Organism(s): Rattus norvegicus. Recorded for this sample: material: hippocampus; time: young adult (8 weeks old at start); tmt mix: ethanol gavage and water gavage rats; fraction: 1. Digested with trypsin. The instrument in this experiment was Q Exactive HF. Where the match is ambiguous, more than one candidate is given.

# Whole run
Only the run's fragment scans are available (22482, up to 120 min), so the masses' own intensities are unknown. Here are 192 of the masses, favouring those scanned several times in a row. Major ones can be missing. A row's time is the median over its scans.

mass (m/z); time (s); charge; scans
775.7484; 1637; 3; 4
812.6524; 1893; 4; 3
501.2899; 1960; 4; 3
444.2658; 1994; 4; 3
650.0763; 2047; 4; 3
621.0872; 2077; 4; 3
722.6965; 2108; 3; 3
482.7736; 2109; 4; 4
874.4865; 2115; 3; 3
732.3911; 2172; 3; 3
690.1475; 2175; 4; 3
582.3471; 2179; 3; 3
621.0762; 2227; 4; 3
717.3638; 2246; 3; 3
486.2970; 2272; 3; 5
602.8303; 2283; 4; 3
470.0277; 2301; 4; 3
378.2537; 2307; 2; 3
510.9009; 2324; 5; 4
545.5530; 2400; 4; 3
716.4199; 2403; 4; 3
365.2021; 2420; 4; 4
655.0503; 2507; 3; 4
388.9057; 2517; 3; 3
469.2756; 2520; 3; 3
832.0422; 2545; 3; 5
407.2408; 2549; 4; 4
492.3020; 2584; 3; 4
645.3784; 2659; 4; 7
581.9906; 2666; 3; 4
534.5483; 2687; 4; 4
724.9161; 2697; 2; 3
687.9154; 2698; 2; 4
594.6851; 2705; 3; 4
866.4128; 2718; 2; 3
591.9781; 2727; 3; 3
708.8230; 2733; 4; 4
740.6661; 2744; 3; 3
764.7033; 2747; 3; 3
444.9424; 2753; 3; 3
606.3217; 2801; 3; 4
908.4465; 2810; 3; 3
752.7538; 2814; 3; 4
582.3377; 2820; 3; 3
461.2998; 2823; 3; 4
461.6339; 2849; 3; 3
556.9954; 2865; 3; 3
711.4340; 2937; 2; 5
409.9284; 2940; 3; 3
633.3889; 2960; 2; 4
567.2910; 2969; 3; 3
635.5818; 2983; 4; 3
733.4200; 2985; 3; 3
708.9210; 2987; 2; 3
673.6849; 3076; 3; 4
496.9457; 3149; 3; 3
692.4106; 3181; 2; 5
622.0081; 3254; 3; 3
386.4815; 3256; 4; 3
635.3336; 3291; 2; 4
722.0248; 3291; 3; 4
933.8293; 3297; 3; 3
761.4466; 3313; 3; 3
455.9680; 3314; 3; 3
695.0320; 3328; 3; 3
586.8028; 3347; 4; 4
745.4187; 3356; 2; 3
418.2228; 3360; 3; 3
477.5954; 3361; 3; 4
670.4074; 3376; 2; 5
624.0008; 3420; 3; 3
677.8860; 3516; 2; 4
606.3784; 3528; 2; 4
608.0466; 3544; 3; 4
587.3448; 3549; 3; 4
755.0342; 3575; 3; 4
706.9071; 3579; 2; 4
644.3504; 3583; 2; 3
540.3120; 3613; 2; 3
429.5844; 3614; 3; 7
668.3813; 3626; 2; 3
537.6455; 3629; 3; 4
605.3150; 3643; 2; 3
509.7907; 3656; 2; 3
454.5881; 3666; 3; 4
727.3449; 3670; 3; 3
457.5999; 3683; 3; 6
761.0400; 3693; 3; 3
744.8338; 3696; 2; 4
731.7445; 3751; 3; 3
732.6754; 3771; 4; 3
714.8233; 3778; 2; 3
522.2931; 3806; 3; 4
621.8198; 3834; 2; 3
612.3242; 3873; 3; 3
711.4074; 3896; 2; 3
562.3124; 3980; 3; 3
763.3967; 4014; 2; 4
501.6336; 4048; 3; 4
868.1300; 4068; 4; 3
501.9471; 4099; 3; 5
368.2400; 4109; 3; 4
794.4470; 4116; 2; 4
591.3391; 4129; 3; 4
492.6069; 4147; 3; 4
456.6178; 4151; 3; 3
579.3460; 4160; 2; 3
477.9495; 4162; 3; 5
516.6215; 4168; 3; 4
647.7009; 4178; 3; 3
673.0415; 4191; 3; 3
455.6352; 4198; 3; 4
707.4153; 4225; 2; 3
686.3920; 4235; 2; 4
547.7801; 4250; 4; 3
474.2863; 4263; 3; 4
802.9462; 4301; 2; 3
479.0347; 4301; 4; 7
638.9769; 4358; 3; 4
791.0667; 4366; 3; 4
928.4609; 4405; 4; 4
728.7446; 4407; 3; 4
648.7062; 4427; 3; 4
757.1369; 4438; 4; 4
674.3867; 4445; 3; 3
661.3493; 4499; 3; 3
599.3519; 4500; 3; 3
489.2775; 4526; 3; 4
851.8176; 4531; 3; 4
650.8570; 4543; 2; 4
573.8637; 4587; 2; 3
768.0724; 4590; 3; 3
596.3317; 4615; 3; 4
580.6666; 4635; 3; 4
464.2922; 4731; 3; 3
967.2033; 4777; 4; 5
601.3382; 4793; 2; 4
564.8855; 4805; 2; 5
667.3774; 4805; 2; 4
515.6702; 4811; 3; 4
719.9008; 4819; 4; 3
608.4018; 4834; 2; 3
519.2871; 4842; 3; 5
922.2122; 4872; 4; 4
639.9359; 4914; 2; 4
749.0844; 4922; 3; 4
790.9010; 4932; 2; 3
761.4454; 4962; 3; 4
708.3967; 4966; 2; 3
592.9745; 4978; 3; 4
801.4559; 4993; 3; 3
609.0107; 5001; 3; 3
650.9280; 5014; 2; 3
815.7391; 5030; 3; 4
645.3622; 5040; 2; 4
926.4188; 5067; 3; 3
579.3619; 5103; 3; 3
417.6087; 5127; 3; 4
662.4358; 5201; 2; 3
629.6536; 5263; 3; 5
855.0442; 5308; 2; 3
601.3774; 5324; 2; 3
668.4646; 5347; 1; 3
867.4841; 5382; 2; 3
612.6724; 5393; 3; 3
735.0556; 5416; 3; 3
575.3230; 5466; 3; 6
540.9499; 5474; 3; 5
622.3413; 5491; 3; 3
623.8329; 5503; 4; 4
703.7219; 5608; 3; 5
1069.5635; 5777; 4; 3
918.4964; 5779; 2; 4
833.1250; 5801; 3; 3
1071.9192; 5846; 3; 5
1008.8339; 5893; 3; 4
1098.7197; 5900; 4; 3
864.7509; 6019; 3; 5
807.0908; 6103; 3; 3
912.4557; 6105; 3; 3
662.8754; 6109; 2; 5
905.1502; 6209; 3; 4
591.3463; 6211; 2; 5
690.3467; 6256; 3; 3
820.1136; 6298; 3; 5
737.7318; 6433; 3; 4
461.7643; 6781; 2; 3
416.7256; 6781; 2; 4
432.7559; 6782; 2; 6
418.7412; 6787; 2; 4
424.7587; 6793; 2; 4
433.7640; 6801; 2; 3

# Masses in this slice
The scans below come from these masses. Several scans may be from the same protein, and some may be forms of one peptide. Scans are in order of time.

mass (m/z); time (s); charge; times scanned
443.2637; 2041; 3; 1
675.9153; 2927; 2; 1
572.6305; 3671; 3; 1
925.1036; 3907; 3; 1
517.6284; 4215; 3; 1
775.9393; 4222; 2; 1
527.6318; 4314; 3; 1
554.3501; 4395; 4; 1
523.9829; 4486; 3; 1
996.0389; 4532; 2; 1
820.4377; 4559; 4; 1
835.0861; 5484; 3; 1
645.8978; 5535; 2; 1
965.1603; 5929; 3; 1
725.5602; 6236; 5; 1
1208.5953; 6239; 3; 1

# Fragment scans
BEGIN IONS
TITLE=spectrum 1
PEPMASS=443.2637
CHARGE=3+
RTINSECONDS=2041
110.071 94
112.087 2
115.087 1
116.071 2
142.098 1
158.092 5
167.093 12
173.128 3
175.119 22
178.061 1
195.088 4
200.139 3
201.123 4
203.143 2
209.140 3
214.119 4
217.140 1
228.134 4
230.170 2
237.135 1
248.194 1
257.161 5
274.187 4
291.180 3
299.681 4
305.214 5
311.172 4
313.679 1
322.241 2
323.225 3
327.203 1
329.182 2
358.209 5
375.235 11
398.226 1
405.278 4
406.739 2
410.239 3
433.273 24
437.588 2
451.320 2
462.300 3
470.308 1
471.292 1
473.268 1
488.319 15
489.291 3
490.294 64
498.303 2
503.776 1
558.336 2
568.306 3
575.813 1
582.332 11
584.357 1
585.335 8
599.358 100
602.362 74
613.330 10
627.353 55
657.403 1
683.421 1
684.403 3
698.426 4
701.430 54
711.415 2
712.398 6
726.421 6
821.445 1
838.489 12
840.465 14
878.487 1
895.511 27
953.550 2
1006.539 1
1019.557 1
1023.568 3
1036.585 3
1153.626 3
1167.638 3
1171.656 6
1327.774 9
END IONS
Fragment annotation:
110.071	H immonium
112.087	R-NH3 immonium
158.092	y1-NH3
167.093	int GH-CO
173.128	int TV-CO
175.119	y1
195.088	int GH
200.139	int NL-CO
201.123	int TV
209.140	int HV-CO
214.119	int VN
228.134	int NL
237.135	int HV
257.161	y2-NH3
274.187	y2
305.214	tag ion
311.172	int NLT-H2O
327.203	int VNL
329.182	int NLT
358.209	y3-NH3
375.235	y3
405.278	a1
433.273	b1
437.588	precursor-NH3+++
462.300	a2
470.308	y4-H2O
471.292	y4-NH3
473.268	b2-NH3
488.319	y4
490.294	b2
584.357	y5-H2O
585.335	y5-NH3
599.358	a3
602.362	y5
627.353	b3
683.421	y6-H2O
684.403	y6-NH3
698.426	a4
701.430	y6
726.421	b4
838.489	y7
840.465	b5
878.487	y8-NH3
895.511	y8
953.550	b6
1036.585	b7-H2O
1327.774	precursor
Peptide: [TMTpro]-QGHVNLTVR
Assignment confidence: firm, 99%

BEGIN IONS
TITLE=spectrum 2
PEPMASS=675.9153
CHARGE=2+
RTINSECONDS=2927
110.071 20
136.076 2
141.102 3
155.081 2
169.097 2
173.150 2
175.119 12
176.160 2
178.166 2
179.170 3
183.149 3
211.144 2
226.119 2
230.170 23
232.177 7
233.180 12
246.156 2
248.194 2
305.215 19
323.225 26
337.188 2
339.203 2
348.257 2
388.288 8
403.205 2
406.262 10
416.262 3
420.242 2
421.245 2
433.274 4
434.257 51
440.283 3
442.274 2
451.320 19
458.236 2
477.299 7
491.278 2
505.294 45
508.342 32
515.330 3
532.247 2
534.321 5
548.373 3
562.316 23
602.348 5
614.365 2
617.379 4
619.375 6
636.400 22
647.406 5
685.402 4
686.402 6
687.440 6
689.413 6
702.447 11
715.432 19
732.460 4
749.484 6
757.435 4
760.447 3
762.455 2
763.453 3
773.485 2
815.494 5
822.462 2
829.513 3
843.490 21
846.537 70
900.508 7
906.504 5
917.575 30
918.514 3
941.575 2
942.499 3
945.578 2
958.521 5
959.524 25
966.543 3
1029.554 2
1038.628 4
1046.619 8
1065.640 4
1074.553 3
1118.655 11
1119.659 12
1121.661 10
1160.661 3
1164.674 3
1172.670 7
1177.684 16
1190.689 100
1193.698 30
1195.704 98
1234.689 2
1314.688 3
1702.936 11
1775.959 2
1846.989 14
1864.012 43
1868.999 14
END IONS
Fragment annotation:
305.215	tag ion
339.203	int PLQ
406.262	a1
434.257	b1
451.320	y1
477.299	a2
505.294	b2
508.342	y2
602.348	b3
619.375	y3-NH3
636.400	y3
687.440	a4
715.432	b4
732.460	y4-NH3
749.484	y4
815.494	a5
829.513	y5-NH3
843.490	b5
846.537	y5
900.508	b6
917.575	y6
Peptide: [TMTpro]-EAPLQGK[TMTpro]
Assignment confidence: firm, 99%

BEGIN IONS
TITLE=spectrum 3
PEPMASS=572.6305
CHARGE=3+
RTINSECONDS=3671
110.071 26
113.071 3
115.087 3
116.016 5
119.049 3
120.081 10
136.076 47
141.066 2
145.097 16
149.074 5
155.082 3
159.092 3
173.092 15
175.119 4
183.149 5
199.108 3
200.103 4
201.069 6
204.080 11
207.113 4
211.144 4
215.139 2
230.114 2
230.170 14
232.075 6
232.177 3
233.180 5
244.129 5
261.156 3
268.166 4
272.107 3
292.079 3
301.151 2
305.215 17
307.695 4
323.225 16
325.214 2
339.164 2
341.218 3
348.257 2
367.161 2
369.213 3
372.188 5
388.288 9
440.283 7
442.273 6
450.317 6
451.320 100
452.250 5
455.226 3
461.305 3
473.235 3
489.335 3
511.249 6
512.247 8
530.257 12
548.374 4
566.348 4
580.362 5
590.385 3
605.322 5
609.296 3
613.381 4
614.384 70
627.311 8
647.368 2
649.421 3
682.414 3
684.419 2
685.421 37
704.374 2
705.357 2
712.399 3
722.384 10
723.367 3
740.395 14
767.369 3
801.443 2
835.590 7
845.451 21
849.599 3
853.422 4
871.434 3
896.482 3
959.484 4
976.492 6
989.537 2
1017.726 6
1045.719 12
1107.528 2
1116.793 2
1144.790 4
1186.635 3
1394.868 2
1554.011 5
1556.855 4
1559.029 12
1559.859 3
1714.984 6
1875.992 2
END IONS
Fragment annotation:
136.076	Y immonium
145.097	a2
155.082	b2-H2O
173.092	b2
183.149	int PL-CO
200.103	int AQ
204.080	int C[Carbamidomethyl]A-CO
211.144	int PL
230.114	int QT
232.075	int C[Carbamidomethyl]A
244.129	b3
268.166	int GPL
292.079	int MC[Carbamidomethyl]
301.151	int AQT
305.215	tag ion
307.695	y2++
369.213	int TGPL
372.188	b4
451.320	y1
455.226	b5-H2O
473.235	b5
512.247	b6-H2O
530.257	b6
609.296	b7-H2O
614.384	y2
627.311	b7
685.421	y3
712.399	a8
722.384	b8-H2O
723.367	b8-NH3
740.395	b8
845.451	y4
853.422	b9-H2O
871.434	b9
976.492	y5
1186.635	y7
Peptide: TAAQTGPLMC[Carbamidomethyl]AYK[TMTpro]
Assignment confidence: firm, 99%

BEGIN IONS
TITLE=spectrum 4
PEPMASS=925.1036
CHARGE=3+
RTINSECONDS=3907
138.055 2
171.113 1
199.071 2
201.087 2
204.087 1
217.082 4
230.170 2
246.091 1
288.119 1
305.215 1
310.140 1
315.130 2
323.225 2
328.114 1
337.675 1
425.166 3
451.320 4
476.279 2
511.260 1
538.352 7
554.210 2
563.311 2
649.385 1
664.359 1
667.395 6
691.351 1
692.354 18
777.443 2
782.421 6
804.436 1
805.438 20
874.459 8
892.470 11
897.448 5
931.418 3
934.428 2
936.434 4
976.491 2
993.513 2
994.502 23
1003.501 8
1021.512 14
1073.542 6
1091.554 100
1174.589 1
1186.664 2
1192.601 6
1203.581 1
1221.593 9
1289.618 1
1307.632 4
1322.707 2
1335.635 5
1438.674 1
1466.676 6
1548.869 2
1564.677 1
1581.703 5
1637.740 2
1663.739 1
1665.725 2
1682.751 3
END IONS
Fragment annotation:
199.071	int SE-H2O
201.087	int EA
217.082	int SE
246.091	int NM
288.119	int SEA
305.215	tag ion
310.140	int PPD
315.130	int AEN
328.114	int PDD
425.166	int PPDD
451.320	y1
476.279	b2
538.352	y2
554.210	int PPDDE
563.311	b3
649.385	y3-H2O
664.359	a4
667.395	y3
692.354	b4
777.443	a5
782.421	y4
805.438	b5
874.459	b6-H2O
892.470	b6
897.448	y5
976.491	y6-H2O
993.513	a7
994.502	y6
1003.501	b7-H2O
1021.512	b7
1073.542	y7-H2O
1091.554	y7
1174.589	y8-H2O
1192.601	y8
1203.581	b9-H2O
1221.593	b9
1289.618	y9-H2O
1307.632	y9
1335.635	b10
1438.674	y10
1466.676	b11
1564.677	b12-NH3
1581.703	b12
1663.739	y12-H2O
1665.725	b13-NH3
1682.751	b13
Peptide: [TMTpro]-GNSELSEAENMDTPPDDESK[TMTpro]
Assignment confidence: firm, 99%

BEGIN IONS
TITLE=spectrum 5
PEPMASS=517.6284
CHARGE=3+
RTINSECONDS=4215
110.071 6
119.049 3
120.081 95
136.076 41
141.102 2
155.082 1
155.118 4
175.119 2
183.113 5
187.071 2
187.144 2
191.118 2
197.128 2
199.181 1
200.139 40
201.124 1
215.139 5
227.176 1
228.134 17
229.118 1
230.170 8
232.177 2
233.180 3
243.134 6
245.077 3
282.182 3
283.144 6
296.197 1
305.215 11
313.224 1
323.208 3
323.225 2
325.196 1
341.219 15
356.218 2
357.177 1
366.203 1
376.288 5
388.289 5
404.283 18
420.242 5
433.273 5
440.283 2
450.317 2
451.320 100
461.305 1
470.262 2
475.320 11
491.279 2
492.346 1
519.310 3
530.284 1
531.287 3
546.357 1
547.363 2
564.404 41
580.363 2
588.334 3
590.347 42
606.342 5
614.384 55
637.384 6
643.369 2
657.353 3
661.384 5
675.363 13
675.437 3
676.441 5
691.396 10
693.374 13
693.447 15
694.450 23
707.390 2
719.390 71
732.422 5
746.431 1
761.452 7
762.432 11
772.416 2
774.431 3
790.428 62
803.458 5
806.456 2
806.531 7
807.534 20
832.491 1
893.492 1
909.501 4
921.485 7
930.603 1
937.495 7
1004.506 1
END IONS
Fragment annotation:
120.081	F immonium
136.076	Y immonium
187.071	int AD
245.077	int DE
305.215	tag ion
376.288	a1
404.283	b1
451.320	y1
475.320	b2
590.347	b3
614.384	y2
691.396	a4
719.390	b4
761.452	y3
762.432	a5
772.416	b5-H2O
790.428	b5
832.491	y4
909.501	a6
937.495	b6
Peptide: [TMTpro]-VADEAFYK[TMTpro]
Assignment confidence: firm, 99%

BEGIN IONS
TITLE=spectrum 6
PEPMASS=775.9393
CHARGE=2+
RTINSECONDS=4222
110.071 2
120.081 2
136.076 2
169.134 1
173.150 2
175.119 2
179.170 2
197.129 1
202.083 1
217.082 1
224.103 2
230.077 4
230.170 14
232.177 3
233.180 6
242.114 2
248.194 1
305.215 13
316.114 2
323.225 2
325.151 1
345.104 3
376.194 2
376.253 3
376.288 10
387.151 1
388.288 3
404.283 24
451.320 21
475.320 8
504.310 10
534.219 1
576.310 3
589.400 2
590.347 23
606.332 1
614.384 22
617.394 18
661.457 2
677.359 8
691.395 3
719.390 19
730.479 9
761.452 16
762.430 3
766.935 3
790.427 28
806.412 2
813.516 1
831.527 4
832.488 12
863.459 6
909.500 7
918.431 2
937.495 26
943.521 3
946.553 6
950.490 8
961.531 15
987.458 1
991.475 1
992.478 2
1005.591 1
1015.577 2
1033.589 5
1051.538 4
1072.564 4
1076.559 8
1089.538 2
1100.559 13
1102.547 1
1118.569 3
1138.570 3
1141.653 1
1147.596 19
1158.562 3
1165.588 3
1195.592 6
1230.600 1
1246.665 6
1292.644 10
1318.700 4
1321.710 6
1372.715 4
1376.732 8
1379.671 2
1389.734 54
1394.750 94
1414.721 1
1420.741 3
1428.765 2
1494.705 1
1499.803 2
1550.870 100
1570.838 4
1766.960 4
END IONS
Same neutral mass as scan 5, at another charge and at about the same time. The peaks in common include that scan's b3, b4, b5, b6, y1, y2, y3 and y4.
Fragment annotation:
120.081	F immonium
136.076	Y immonium
305.215	tag ion
316.114	int ADE
376.288	a1
387.151	int ADEA
404.283	b1
451.320	y1
475.320	b2
590.347	b3
614.384	y2
691.395	a4
719.390	b4
761.452	y3
762.430	a5
766.935	precursor-H2O++
790.427	b5
832.488	y4
909.500	a6
937.495	b6
943.521	y5-H2O
961.531	y5
1072.564	a7
1076.559	y6
1100.559	b7
1147.596	y7
1550.870	precursor
Peptide: [TMTpro]-VADEAFYK[TMTpro]
Assignment confidence: firm, 99%

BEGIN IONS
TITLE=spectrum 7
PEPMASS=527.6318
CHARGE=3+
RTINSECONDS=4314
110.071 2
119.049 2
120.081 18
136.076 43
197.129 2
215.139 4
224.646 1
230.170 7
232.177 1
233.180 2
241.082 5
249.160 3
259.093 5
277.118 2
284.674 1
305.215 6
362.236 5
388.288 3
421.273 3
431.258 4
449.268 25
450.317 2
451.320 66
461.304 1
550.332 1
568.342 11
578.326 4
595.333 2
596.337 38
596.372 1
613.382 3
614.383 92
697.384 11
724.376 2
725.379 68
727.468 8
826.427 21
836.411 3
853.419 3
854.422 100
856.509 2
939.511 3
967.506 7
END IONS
Fragment annotation:
120.081	F immonium
136.076	Y immonium
241.082	int EE-H2O
259.093	int EE
277.118	int FE
305.215	tag ion
362.236	b1
421.273	a2
431.258	b2-H2O
449.268	b2
451.320	y1
568.342	a3
578.326	b3-H2O
596.337	b3
596.372	y2-H2O
614.383	y2
697.384	a4
725.379	b4
727.468	y3
826.427	a5
836.411	b5-H2O
854.422	b5
856.509	y4
939.511	a6
967.506	b6
Peptide: [TMTpro]-GSFEEIYK[TMTpro]
Assignment confidence: firm, 99%

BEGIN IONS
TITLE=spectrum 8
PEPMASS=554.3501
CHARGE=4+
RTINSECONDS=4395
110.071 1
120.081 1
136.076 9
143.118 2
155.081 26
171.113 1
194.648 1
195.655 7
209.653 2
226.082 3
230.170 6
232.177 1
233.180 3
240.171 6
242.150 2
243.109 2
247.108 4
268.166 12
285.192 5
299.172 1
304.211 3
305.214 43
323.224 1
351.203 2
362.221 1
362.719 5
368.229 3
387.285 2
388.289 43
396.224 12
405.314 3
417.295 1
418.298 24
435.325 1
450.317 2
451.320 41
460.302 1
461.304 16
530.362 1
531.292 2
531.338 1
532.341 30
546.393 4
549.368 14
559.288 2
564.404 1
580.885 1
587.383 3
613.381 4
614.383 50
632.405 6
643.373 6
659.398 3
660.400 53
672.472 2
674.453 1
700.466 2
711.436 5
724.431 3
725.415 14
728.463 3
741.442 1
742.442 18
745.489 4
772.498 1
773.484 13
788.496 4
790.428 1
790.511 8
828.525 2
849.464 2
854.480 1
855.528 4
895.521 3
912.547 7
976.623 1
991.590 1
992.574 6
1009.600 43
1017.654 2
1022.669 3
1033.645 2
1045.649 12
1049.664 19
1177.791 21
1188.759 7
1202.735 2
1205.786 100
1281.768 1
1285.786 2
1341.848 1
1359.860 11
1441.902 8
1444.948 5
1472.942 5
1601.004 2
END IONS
Fragment annotation:
136.076	Y immonium
143.118	int GL-CO
155.081	int PG
171.113	int GL
242.150	int QL
243.109	int NQ
268.166	int PGL
299.172	int GLQ
305.214	tag ion
396.224	int PGLQ
418.298	b1
451.320	y1
530.362	int K[TMTpro]P
532.341	b2
546.393	int LK[TMTpro]
559.288	int PGLQY
587.383	int K[TMTpro]PG
614.383	y2
632.405	a3
643.373	b3-NH3
660.400	b3
674.453	int QLK[TMTpro]
700.466	int LK[TMTpro]PG
724.431	y3-H2O
725.415	y3-NH3
728.463	b8-NH3++
742.442	y3
745.489	a4
773.484	b4
788.496	int NQLK[TMTpro]
855.528	y4
895.521	y5-NH3
912.547	y5
992.574	y6-NH3
1009.600	y6
1177.791	a5
1188.759	b5-NH3
1205.786	b5
1341.848	b7-H2O
1359.860	b7
1441.902	y7
1444.948	a8
1472.942	b8
1601.004	b9
Peptide: [TMTpro]-LNQLK[TMTpro]PGLQYK[TMTpro]
Assignment confidence: firm, 99%

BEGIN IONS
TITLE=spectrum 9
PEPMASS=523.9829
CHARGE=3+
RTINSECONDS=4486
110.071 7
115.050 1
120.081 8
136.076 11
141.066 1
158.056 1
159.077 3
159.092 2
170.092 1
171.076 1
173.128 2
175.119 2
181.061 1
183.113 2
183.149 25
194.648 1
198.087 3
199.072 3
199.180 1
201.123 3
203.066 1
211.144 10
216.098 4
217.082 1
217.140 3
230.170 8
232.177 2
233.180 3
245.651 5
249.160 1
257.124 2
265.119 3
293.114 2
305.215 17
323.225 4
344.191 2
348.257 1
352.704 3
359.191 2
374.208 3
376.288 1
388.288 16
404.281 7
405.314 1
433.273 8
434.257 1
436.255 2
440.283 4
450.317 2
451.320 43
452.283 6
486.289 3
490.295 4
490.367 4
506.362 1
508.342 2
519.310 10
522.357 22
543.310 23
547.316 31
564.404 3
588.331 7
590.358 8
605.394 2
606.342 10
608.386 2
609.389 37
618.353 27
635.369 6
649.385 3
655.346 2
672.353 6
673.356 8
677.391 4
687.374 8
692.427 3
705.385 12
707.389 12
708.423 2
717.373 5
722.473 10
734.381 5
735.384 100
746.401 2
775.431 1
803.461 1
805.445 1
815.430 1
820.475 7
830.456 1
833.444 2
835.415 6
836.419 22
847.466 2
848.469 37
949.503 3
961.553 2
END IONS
Fragment annotation:
141.066	int SA-H2O
159.077	int SA
173.128	int LS-CO
183.113	int LS-H2O
199.072	int SE-H2O
201.123	int LS
203.066	int DS
217.082	int SE
305.215	tag ion
376.288	a1
404.281	b1
451.320	y1
519.310	b2
522.357	y2
588.331	b3-H2O
606.342	b3
609.389	y3
707.389	a4
717.373	b4-H2O
722.473	y4
735.384	b4
820.475	a5
830.456	b5-H2O
848.469	b5
961.553	b6
Peptide: [TMTpro]-VDSEILSAK[TMTpro]
Assignment confidence: firm, 99%

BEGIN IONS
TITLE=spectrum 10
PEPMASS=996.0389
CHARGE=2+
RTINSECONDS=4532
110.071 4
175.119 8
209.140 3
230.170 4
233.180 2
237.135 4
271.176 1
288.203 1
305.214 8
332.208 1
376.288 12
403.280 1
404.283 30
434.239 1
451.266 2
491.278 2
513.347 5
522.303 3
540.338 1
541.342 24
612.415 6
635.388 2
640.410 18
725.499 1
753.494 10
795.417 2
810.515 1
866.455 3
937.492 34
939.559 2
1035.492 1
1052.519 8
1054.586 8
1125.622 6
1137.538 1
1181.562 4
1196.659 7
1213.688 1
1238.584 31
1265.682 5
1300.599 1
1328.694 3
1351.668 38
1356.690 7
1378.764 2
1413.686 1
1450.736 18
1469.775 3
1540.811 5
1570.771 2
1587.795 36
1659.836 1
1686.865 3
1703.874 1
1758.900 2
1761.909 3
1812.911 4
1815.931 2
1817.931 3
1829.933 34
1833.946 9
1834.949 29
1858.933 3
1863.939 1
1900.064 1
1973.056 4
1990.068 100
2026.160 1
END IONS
Fragment annotation: none
Peptide: unknown

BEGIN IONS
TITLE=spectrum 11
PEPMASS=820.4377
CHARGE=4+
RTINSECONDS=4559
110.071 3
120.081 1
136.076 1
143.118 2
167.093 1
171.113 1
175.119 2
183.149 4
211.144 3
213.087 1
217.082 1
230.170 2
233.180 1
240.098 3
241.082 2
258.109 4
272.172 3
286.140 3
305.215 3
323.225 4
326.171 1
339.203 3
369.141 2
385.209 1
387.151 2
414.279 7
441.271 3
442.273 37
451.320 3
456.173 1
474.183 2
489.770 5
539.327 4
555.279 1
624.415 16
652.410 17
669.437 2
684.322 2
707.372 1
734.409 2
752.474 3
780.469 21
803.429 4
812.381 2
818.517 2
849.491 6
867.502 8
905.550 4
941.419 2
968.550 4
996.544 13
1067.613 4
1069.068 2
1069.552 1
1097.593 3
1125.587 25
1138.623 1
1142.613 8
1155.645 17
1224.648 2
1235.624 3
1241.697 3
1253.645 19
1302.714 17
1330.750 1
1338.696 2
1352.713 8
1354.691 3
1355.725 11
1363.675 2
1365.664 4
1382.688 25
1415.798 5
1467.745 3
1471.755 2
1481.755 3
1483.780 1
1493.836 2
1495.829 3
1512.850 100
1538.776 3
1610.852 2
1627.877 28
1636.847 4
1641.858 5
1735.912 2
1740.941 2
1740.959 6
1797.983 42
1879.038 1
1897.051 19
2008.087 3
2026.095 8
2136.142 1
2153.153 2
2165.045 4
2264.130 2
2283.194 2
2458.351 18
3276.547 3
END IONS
Fragment annotation:
110.071	H immonium
120.081	F immonium
136.076	Y immonium
143.118	int GI-CO
171.113	int GI
175.119	y1
183.149	int PL-CO
211.144	int PL
213.087	int DP
217.082	int SE
240.098	int EQ-H2O
258.109	int EQ
272.172	y2
286.140	int EVG
305.215	tag ion
326.171	int IDP
339.203	int PLQ
369.141	int EEQ-H2O
385.209	int VGID
387.151	int EEQ
414.279	a1
442.273	b1
474.183	int QSEE
489.770	b6-H2O++
539.327	b2
555.279	int PLQSE
624.415	a3
652.410	b3
684.322	int PLQSEE
752.474	a4
780.469	b4
818.517	y4
849.491	b5-H2O
867.502	b5
905.550	y5
968.550	a6
996.544	b6
1069.068	y16-NH3++
1097.593	a7
1125.587	b7
1138.623	y7-NH3
1155.645	y7
1235.624	b8-H2O
1253.645	b8
1302.714	y8
1354.691	a9
1365.664	b9-NH3
1382.688	b9
1415.798	y9
1481.755	b10
1495.829	y10-NH3
1512.850	y10
1538.776	b11
1610.852	y11-NH3
1627.877	y11
1740.959	y12
1797.983	y13
1879.038	y14-H2O
1897.051	y14
2008.087	y15-H2O
2026.095	y15
2136.142	y16-H2O
2283.194	y17
Peptide: [TMTpro]-HPLQSEEQEVGIDPLFSYSNK[TMTpro]PR
Assignment confidence: firm, 99%

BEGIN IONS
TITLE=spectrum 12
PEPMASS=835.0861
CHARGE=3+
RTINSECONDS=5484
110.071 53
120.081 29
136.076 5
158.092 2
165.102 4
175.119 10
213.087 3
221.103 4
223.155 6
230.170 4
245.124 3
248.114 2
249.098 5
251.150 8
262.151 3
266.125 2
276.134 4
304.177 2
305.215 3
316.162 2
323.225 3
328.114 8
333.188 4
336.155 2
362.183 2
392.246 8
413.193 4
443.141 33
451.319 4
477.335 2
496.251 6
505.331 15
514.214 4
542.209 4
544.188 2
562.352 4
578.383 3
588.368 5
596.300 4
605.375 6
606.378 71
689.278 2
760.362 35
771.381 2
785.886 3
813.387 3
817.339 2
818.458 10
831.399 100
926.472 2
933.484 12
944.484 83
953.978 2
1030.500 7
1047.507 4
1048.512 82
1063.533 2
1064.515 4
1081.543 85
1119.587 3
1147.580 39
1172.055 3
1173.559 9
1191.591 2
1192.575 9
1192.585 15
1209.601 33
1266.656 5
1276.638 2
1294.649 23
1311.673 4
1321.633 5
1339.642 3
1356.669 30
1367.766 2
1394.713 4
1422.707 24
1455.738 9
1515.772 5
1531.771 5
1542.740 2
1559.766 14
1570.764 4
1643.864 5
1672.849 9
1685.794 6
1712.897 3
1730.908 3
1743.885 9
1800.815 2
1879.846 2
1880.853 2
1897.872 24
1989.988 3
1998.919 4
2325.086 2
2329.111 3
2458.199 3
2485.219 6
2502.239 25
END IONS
Fragment annotation:
110.071	H immonium
120.081	F immonium
136.076	Y immonium
158.092	y1-NH3
175.119	y1
213.087	int PD
223.155	int HL-CO
245.124	y2-NH3
251.150	int HL
262.151	y2
266.125	int QH
276.134	int FQ
305.215	tag ion
316.162	y3-NH3
328.114	int PDD
333.188	y3
336.155	int AYT
392.246	b1
413.193	int FQH
443.141	int PDDD
477.335	a2
496.251	y4
505.331	b2
542.209	int PDDDV
578.383	a3
588.368	b3-H2O
596.300	y10-H2O++
606.378	b3
689.278	int PDDDVF
760.362	y6
771.381	b11-H2O++
785.886	y13++
813.387	y7-H2O
818.458	b5
831.399	y7
926.472	y8-H2O
933.484	b6
944.484	y8
953.978	b14++
1030.500	b7-H2O
1047.507	y18-H2O++
1048.512	b7
1063.533	y9-H2O
1064.515	y9-NH3
1081.543	y9
1119.587	a8
1147.580	b8
1191.591	y10-H2O
1192.575	y10-NH3
1209.601	y10
1266.656	a9
1276.638	b9-H2O
1294.649	b9
1339.642	y11-NH3
1356.669	y11
1394.713	a10
1422.707	b10
1455.738	y12
1531.771	a11
1542.740	b11-NH3
1559.766	b11
1570.764	y13
1672.849	b12
1685.794	y14
1743.885	b13
1800.815	y15
1879.846	y16-H2O
1880.853	y16-NH3
1897.872	y16
1989.988	b15-H2O
1998.919	y17
2329.111	b18
Peptide: [TMTpro]-SLTPDDDVFQHLAYTYASR
Assignment confidence: firm, 99%

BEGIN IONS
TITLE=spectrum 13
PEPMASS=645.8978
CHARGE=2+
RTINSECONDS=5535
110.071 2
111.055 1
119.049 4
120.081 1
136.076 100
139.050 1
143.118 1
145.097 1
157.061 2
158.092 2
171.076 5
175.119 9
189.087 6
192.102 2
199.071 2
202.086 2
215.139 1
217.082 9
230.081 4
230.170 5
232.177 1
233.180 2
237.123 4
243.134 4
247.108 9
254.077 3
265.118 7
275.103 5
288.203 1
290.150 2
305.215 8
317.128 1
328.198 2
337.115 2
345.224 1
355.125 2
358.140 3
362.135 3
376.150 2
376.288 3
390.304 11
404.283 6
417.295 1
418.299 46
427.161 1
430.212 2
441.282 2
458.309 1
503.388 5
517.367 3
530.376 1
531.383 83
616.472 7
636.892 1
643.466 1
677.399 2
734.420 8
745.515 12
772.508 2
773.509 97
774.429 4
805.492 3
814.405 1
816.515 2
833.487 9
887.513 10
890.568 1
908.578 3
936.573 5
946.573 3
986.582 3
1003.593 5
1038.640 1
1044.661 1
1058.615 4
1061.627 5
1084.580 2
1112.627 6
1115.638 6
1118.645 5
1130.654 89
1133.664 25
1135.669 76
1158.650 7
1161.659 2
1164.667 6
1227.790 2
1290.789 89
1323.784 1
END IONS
Fragment annotation:
158.092	y1-NH3
175.119	y1
288.203	y2
305.215	tag ion
328.198	y3-NH3
345.224	y3
376.288	a1
404.283	b1
441.282	y4-NH3
458.309	y4
517.367	b2
636.892	precursor-H2O++
677.399	b3
734.420	b4
774.429	y7
805.492	a5
833.487	b5
887.513	y8
946.573	b6
1003.593	b7
1290.789	precursor
Peptide: [TMTpro]-VLC[Carbamidomethyl]GVLGLR
Assignment confidence: fair, 70%
Could also be: [TMTpro]-VLC[Carbamidomethyl]GVIGLR - speculative, 15%

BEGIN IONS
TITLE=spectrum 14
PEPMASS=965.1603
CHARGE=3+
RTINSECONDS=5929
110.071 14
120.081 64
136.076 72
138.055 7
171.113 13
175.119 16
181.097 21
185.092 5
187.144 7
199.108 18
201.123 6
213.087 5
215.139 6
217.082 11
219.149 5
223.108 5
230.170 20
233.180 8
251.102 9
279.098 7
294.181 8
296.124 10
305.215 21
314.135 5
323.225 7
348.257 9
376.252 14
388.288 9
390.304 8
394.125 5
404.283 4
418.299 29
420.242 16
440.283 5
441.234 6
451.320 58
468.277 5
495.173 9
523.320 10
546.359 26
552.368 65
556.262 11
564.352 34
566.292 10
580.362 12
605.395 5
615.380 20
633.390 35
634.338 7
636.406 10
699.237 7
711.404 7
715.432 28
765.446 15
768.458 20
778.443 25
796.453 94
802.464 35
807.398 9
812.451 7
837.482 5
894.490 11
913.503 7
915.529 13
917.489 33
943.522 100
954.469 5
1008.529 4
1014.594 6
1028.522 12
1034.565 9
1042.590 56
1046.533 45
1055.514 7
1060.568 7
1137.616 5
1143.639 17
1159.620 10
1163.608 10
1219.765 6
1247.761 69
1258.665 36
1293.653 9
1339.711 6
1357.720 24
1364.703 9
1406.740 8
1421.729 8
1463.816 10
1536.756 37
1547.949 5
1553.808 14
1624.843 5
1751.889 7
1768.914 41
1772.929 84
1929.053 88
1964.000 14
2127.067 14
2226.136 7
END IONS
Fragment annotation:
120.081	F immonium
136.076	Y immonium
171.113	int PT-CO
181.097	int PT-H2O
185.092	int DP-CO
187.144	int TI-CO
199.108	int PT
201.123	int VT
213.087	int DP
215.139	int TI
217.082	int TD
223.108	int SY-CO
251.102	int SY
279.098	int DY
296.124	int DPT-H2O
305.215	tag ion
314.135	int DPT
390.304	a1
394.125	int DYD
418.299	b1
441.234	int PTIE
451.320	y1
495.173	int TDYD
546.359	b2
552.368	y2
556.262	int PTIED
605.395	a3
615.380	b3-H2O
633.390	b3
715.432	y3
768.458	a4
778.443	b4-H2O
796.453	b4
802.464	y4
915.529	a5
917.489	y5
943.522	b5
1014.594	a6
1028.522	y6-H2O
1042.590	b6
1046.533	y6
1143.639	b7
1159.620	y7
1258.665	b8
1339.711	y9-H2O
1357.720	y9
1421.729	b9
1536.756	b10
Peptide: [TMTpro]-IQSYFVTDYDPTIEDSYTK[TMTpro]
Assignment confidence: firm, 99%

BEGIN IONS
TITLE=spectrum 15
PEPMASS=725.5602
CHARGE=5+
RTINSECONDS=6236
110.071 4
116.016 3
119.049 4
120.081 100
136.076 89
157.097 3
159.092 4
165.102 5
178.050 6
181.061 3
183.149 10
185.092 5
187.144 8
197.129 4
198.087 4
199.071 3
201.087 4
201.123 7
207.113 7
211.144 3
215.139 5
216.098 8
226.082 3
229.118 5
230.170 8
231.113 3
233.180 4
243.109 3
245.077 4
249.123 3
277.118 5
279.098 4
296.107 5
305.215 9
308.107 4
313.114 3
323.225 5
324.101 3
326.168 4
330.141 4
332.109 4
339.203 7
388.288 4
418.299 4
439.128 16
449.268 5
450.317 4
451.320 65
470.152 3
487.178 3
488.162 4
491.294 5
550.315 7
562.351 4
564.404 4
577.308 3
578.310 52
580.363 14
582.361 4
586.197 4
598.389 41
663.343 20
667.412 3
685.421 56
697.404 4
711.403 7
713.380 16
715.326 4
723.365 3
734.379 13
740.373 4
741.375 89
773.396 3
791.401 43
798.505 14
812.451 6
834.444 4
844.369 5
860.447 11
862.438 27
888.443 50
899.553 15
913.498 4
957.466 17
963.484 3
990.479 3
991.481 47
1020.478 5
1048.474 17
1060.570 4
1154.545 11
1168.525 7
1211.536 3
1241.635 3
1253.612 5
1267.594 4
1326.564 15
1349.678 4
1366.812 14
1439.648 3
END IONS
Fragment annotation:
120.081	F immonium
136.076	Y immonium
183.149	int PI-CO
187.144	int IT-CO
197.129	int IT-H2O
198.087	int SQ-H2O
201.123	int LS
211.144	int PI
215.139	int IT
216.098	int SQ
229.118	int DL
243.109	int QN
245.077	int DE
279.098	int YD
296.107	int C[Carbamidomethyl]Y-CO
305.215	tag ion
308.107	int FC[Carbamidomethyl]
324.101	int C[Carbamidomethyl]Y
330.141	int SQN
332.109	int SDE
339.203	int PIQ
439.128	int C[Carbamidomethyl]YD
449.268	b2
451.320	y1
550.315	a3
578.310	b3
586.197	int FC[Carbamidomethyl]YD
598.389	y2
667.412	y3-H2O
685.421	y3
713.380	a4
723.365	b4-H2O
741.375	b4
798.505	y4
860.447	a5
888.443	b5
899.553	y5
1020.478	a6
1048.474	b6
1211.536	b7
1326.564	b8
1439.648	b9
Peptide: [TMTpro]-GSEYFC[Carbamidomethyl]YDLSQNPIQSSSDEITLSFK[TMTpro]
Assignment confidence: firm, 99%

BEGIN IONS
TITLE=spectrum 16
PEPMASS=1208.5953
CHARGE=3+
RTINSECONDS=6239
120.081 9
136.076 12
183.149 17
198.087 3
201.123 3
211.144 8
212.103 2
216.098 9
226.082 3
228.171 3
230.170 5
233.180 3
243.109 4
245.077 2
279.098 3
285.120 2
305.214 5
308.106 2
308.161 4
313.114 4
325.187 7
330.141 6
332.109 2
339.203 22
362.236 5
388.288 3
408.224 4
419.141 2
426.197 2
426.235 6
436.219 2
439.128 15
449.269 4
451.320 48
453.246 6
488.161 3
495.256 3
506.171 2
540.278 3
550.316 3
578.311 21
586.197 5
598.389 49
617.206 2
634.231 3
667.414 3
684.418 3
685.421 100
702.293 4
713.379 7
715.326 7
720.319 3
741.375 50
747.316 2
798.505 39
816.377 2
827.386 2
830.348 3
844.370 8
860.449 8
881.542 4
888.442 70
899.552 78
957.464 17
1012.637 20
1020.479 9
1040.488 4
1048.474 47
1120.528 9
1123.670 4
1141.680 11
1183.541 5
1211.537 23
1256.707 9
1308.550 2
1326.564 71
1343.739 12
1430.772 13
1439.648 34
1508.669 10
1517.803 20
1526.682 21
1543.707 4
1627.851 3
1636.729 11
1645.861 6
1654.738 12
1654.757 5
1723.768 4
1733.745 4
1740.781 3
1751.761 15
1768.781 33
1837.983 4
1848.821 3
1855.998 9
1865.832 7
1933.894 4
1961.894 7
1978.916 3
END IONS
The same neutral mass as scan 15, at another charge and at about the same time. Shared peaks include that scan's b7, b8, b9, y1, y2, y3, y4 and y5.
Fragment annotation:
120.081	F immonium
136.076	Y immonium
183.149	int PI-CO
198.087	int SQ-H2O
201.123	int LS
211.144	int PI
212.103	int NP
216.098	int SQ
243.109	int QN
245.077	int DE
279.098	int YD
305.214	tag ion
308.106	int FC[Carbamidomethyl]
325.187	int NPI
330.141	int SQN
332.109	int SDE
339.203	int PIQ
362.236	b1
419.141	int SSDE
426.235	int PIQS
439.128	int C[Carbamidomethyl]YD
449.269	b2
451.320	y1
453.246	int QNPI
550.316	a3
578.311	b3
586.197	int FC[Carbamidomethyl]YD
598.389	y2
634.231	int YFC[Carbamidomethyl]Y
667.414	y3-H2O
685.421	y3
713.379	a4
741.375	b4
798.505	y4
860.449	a5
881.542	y5-H2O
888.442	b5
899.552	y5
1012.637	y6
1020.479	a6
1048.474	b6
1123.670	y7-H2O
1141.680	y7
1183.541	a7
1211.537	b7
1256.707	y8
1308.550	b8-H2O
1326.564	b8
1343.739	y9
1430.772	y10
1439.648	b9
1508.669	b10-H2O
1517.803	y11
1526.682	b10
1627.851	y12-H2O
1636.729	b11-H2O
1645.861	y12
1654.738	b11
1740.781	a12
1751.761	b12-NH3
1768.781	b12
1837.983	y14-H2O
1848.821	b13-NH3
1855.998	y14
1865.832	b13
1961.894	b14-NH3
1978.916	b14
Peptide: [TMTpro]-GSEYFC[Carbamidomethyl]YDLSQNPIQSSSDEITLSFK[TMTpro]
Assignment confidence: firm, 99%

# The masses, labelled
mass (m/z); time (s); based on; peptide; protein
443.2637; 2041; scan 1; [TMTpro]-QGHVNLTVR; Magi1
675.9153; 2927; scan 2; [TMTpro]-EAPLQGK[TMTpro]; Magi1
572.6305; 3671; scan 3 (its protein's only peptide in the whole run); TAAQTGPLMC[Carbamidomethyl]AYK[TMTpro]; Pitpnm1 (rests on one peptide)
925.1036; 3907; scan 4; [TMTpro]-GNSELSEAENMDTPPDDESK[TMTpro]; Ilf3
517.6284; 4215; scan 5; [TMTpro]-VADEAFYK[TMTpro]; Clta
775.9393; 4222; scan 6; [TMTpro]-VADEAFYK[TMTpro]; Clta
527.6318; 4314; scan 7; [TMTpro]-GSFEEIYK[TMTpro]; Rras2
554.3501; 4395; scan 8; [TMTpro]-LNQLK[TMTpro]PGLQYK[TMTpro]; Ilf3
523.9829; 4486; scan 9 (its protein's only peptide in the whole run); [TMTpro]-VDSEILSAK[TMTpro]; Mms19 (rests on one peptide)
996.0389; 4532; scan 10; no label; -
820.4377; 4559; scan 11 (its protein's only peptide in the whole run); [TMTpro]-HPLQSEEQEVGIDPLFSYSNK[TMTpro]PR; Tbc1d5 (rests on one peptide)
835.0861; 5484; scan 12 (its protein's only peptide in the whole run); [TMTpro]-SLTPDDDVFQHLAYTYASR; Cpm (rests on one peptide)
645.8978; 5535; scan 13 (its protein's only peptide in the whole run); [TMTpro]-VLC[Carbamidomethyl]GVLGLR (I or L uncertain); Adcy8 (rests on one peptide)
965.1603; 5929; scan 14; [TMTpro]-IQSYFVTDYDPTIEDSYTK[TMTpro]; Rras2
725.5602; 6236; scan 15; [TMTpro]-GSEYFC[Carbamidomethyl]YDLSQNPIQSSSDEITLSFK[TMTpro]; Nrxn1
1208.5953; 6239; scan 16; [TMTpro]-GSEYFC[Carbamidomethyl]YDLSQNPIQSSSDEITLSFK[TMTpro]; Nrxn1

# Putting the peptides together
- Scans 1 and 2: 2 peptides of Membrane-associated guanylate kinase, WW and PDZ domain-containing protein 1 (Magi1, Q4L1J4). These scans cover residues 449-455 and 913-921 of its 1255 residues.
- Scans 4 and 8: 2 peptides of Interleukin enhancer-binding factor 3 (Ilf3, Q9JIL3). These scans cover residues 55-74 and 409-419 of its 897 residues.
- Scans 7 and 14: 2 peptides of RCG40097 (Rras2, F7ESH4). These scans cover residues 35-53 and 99-106 of its 204 residues.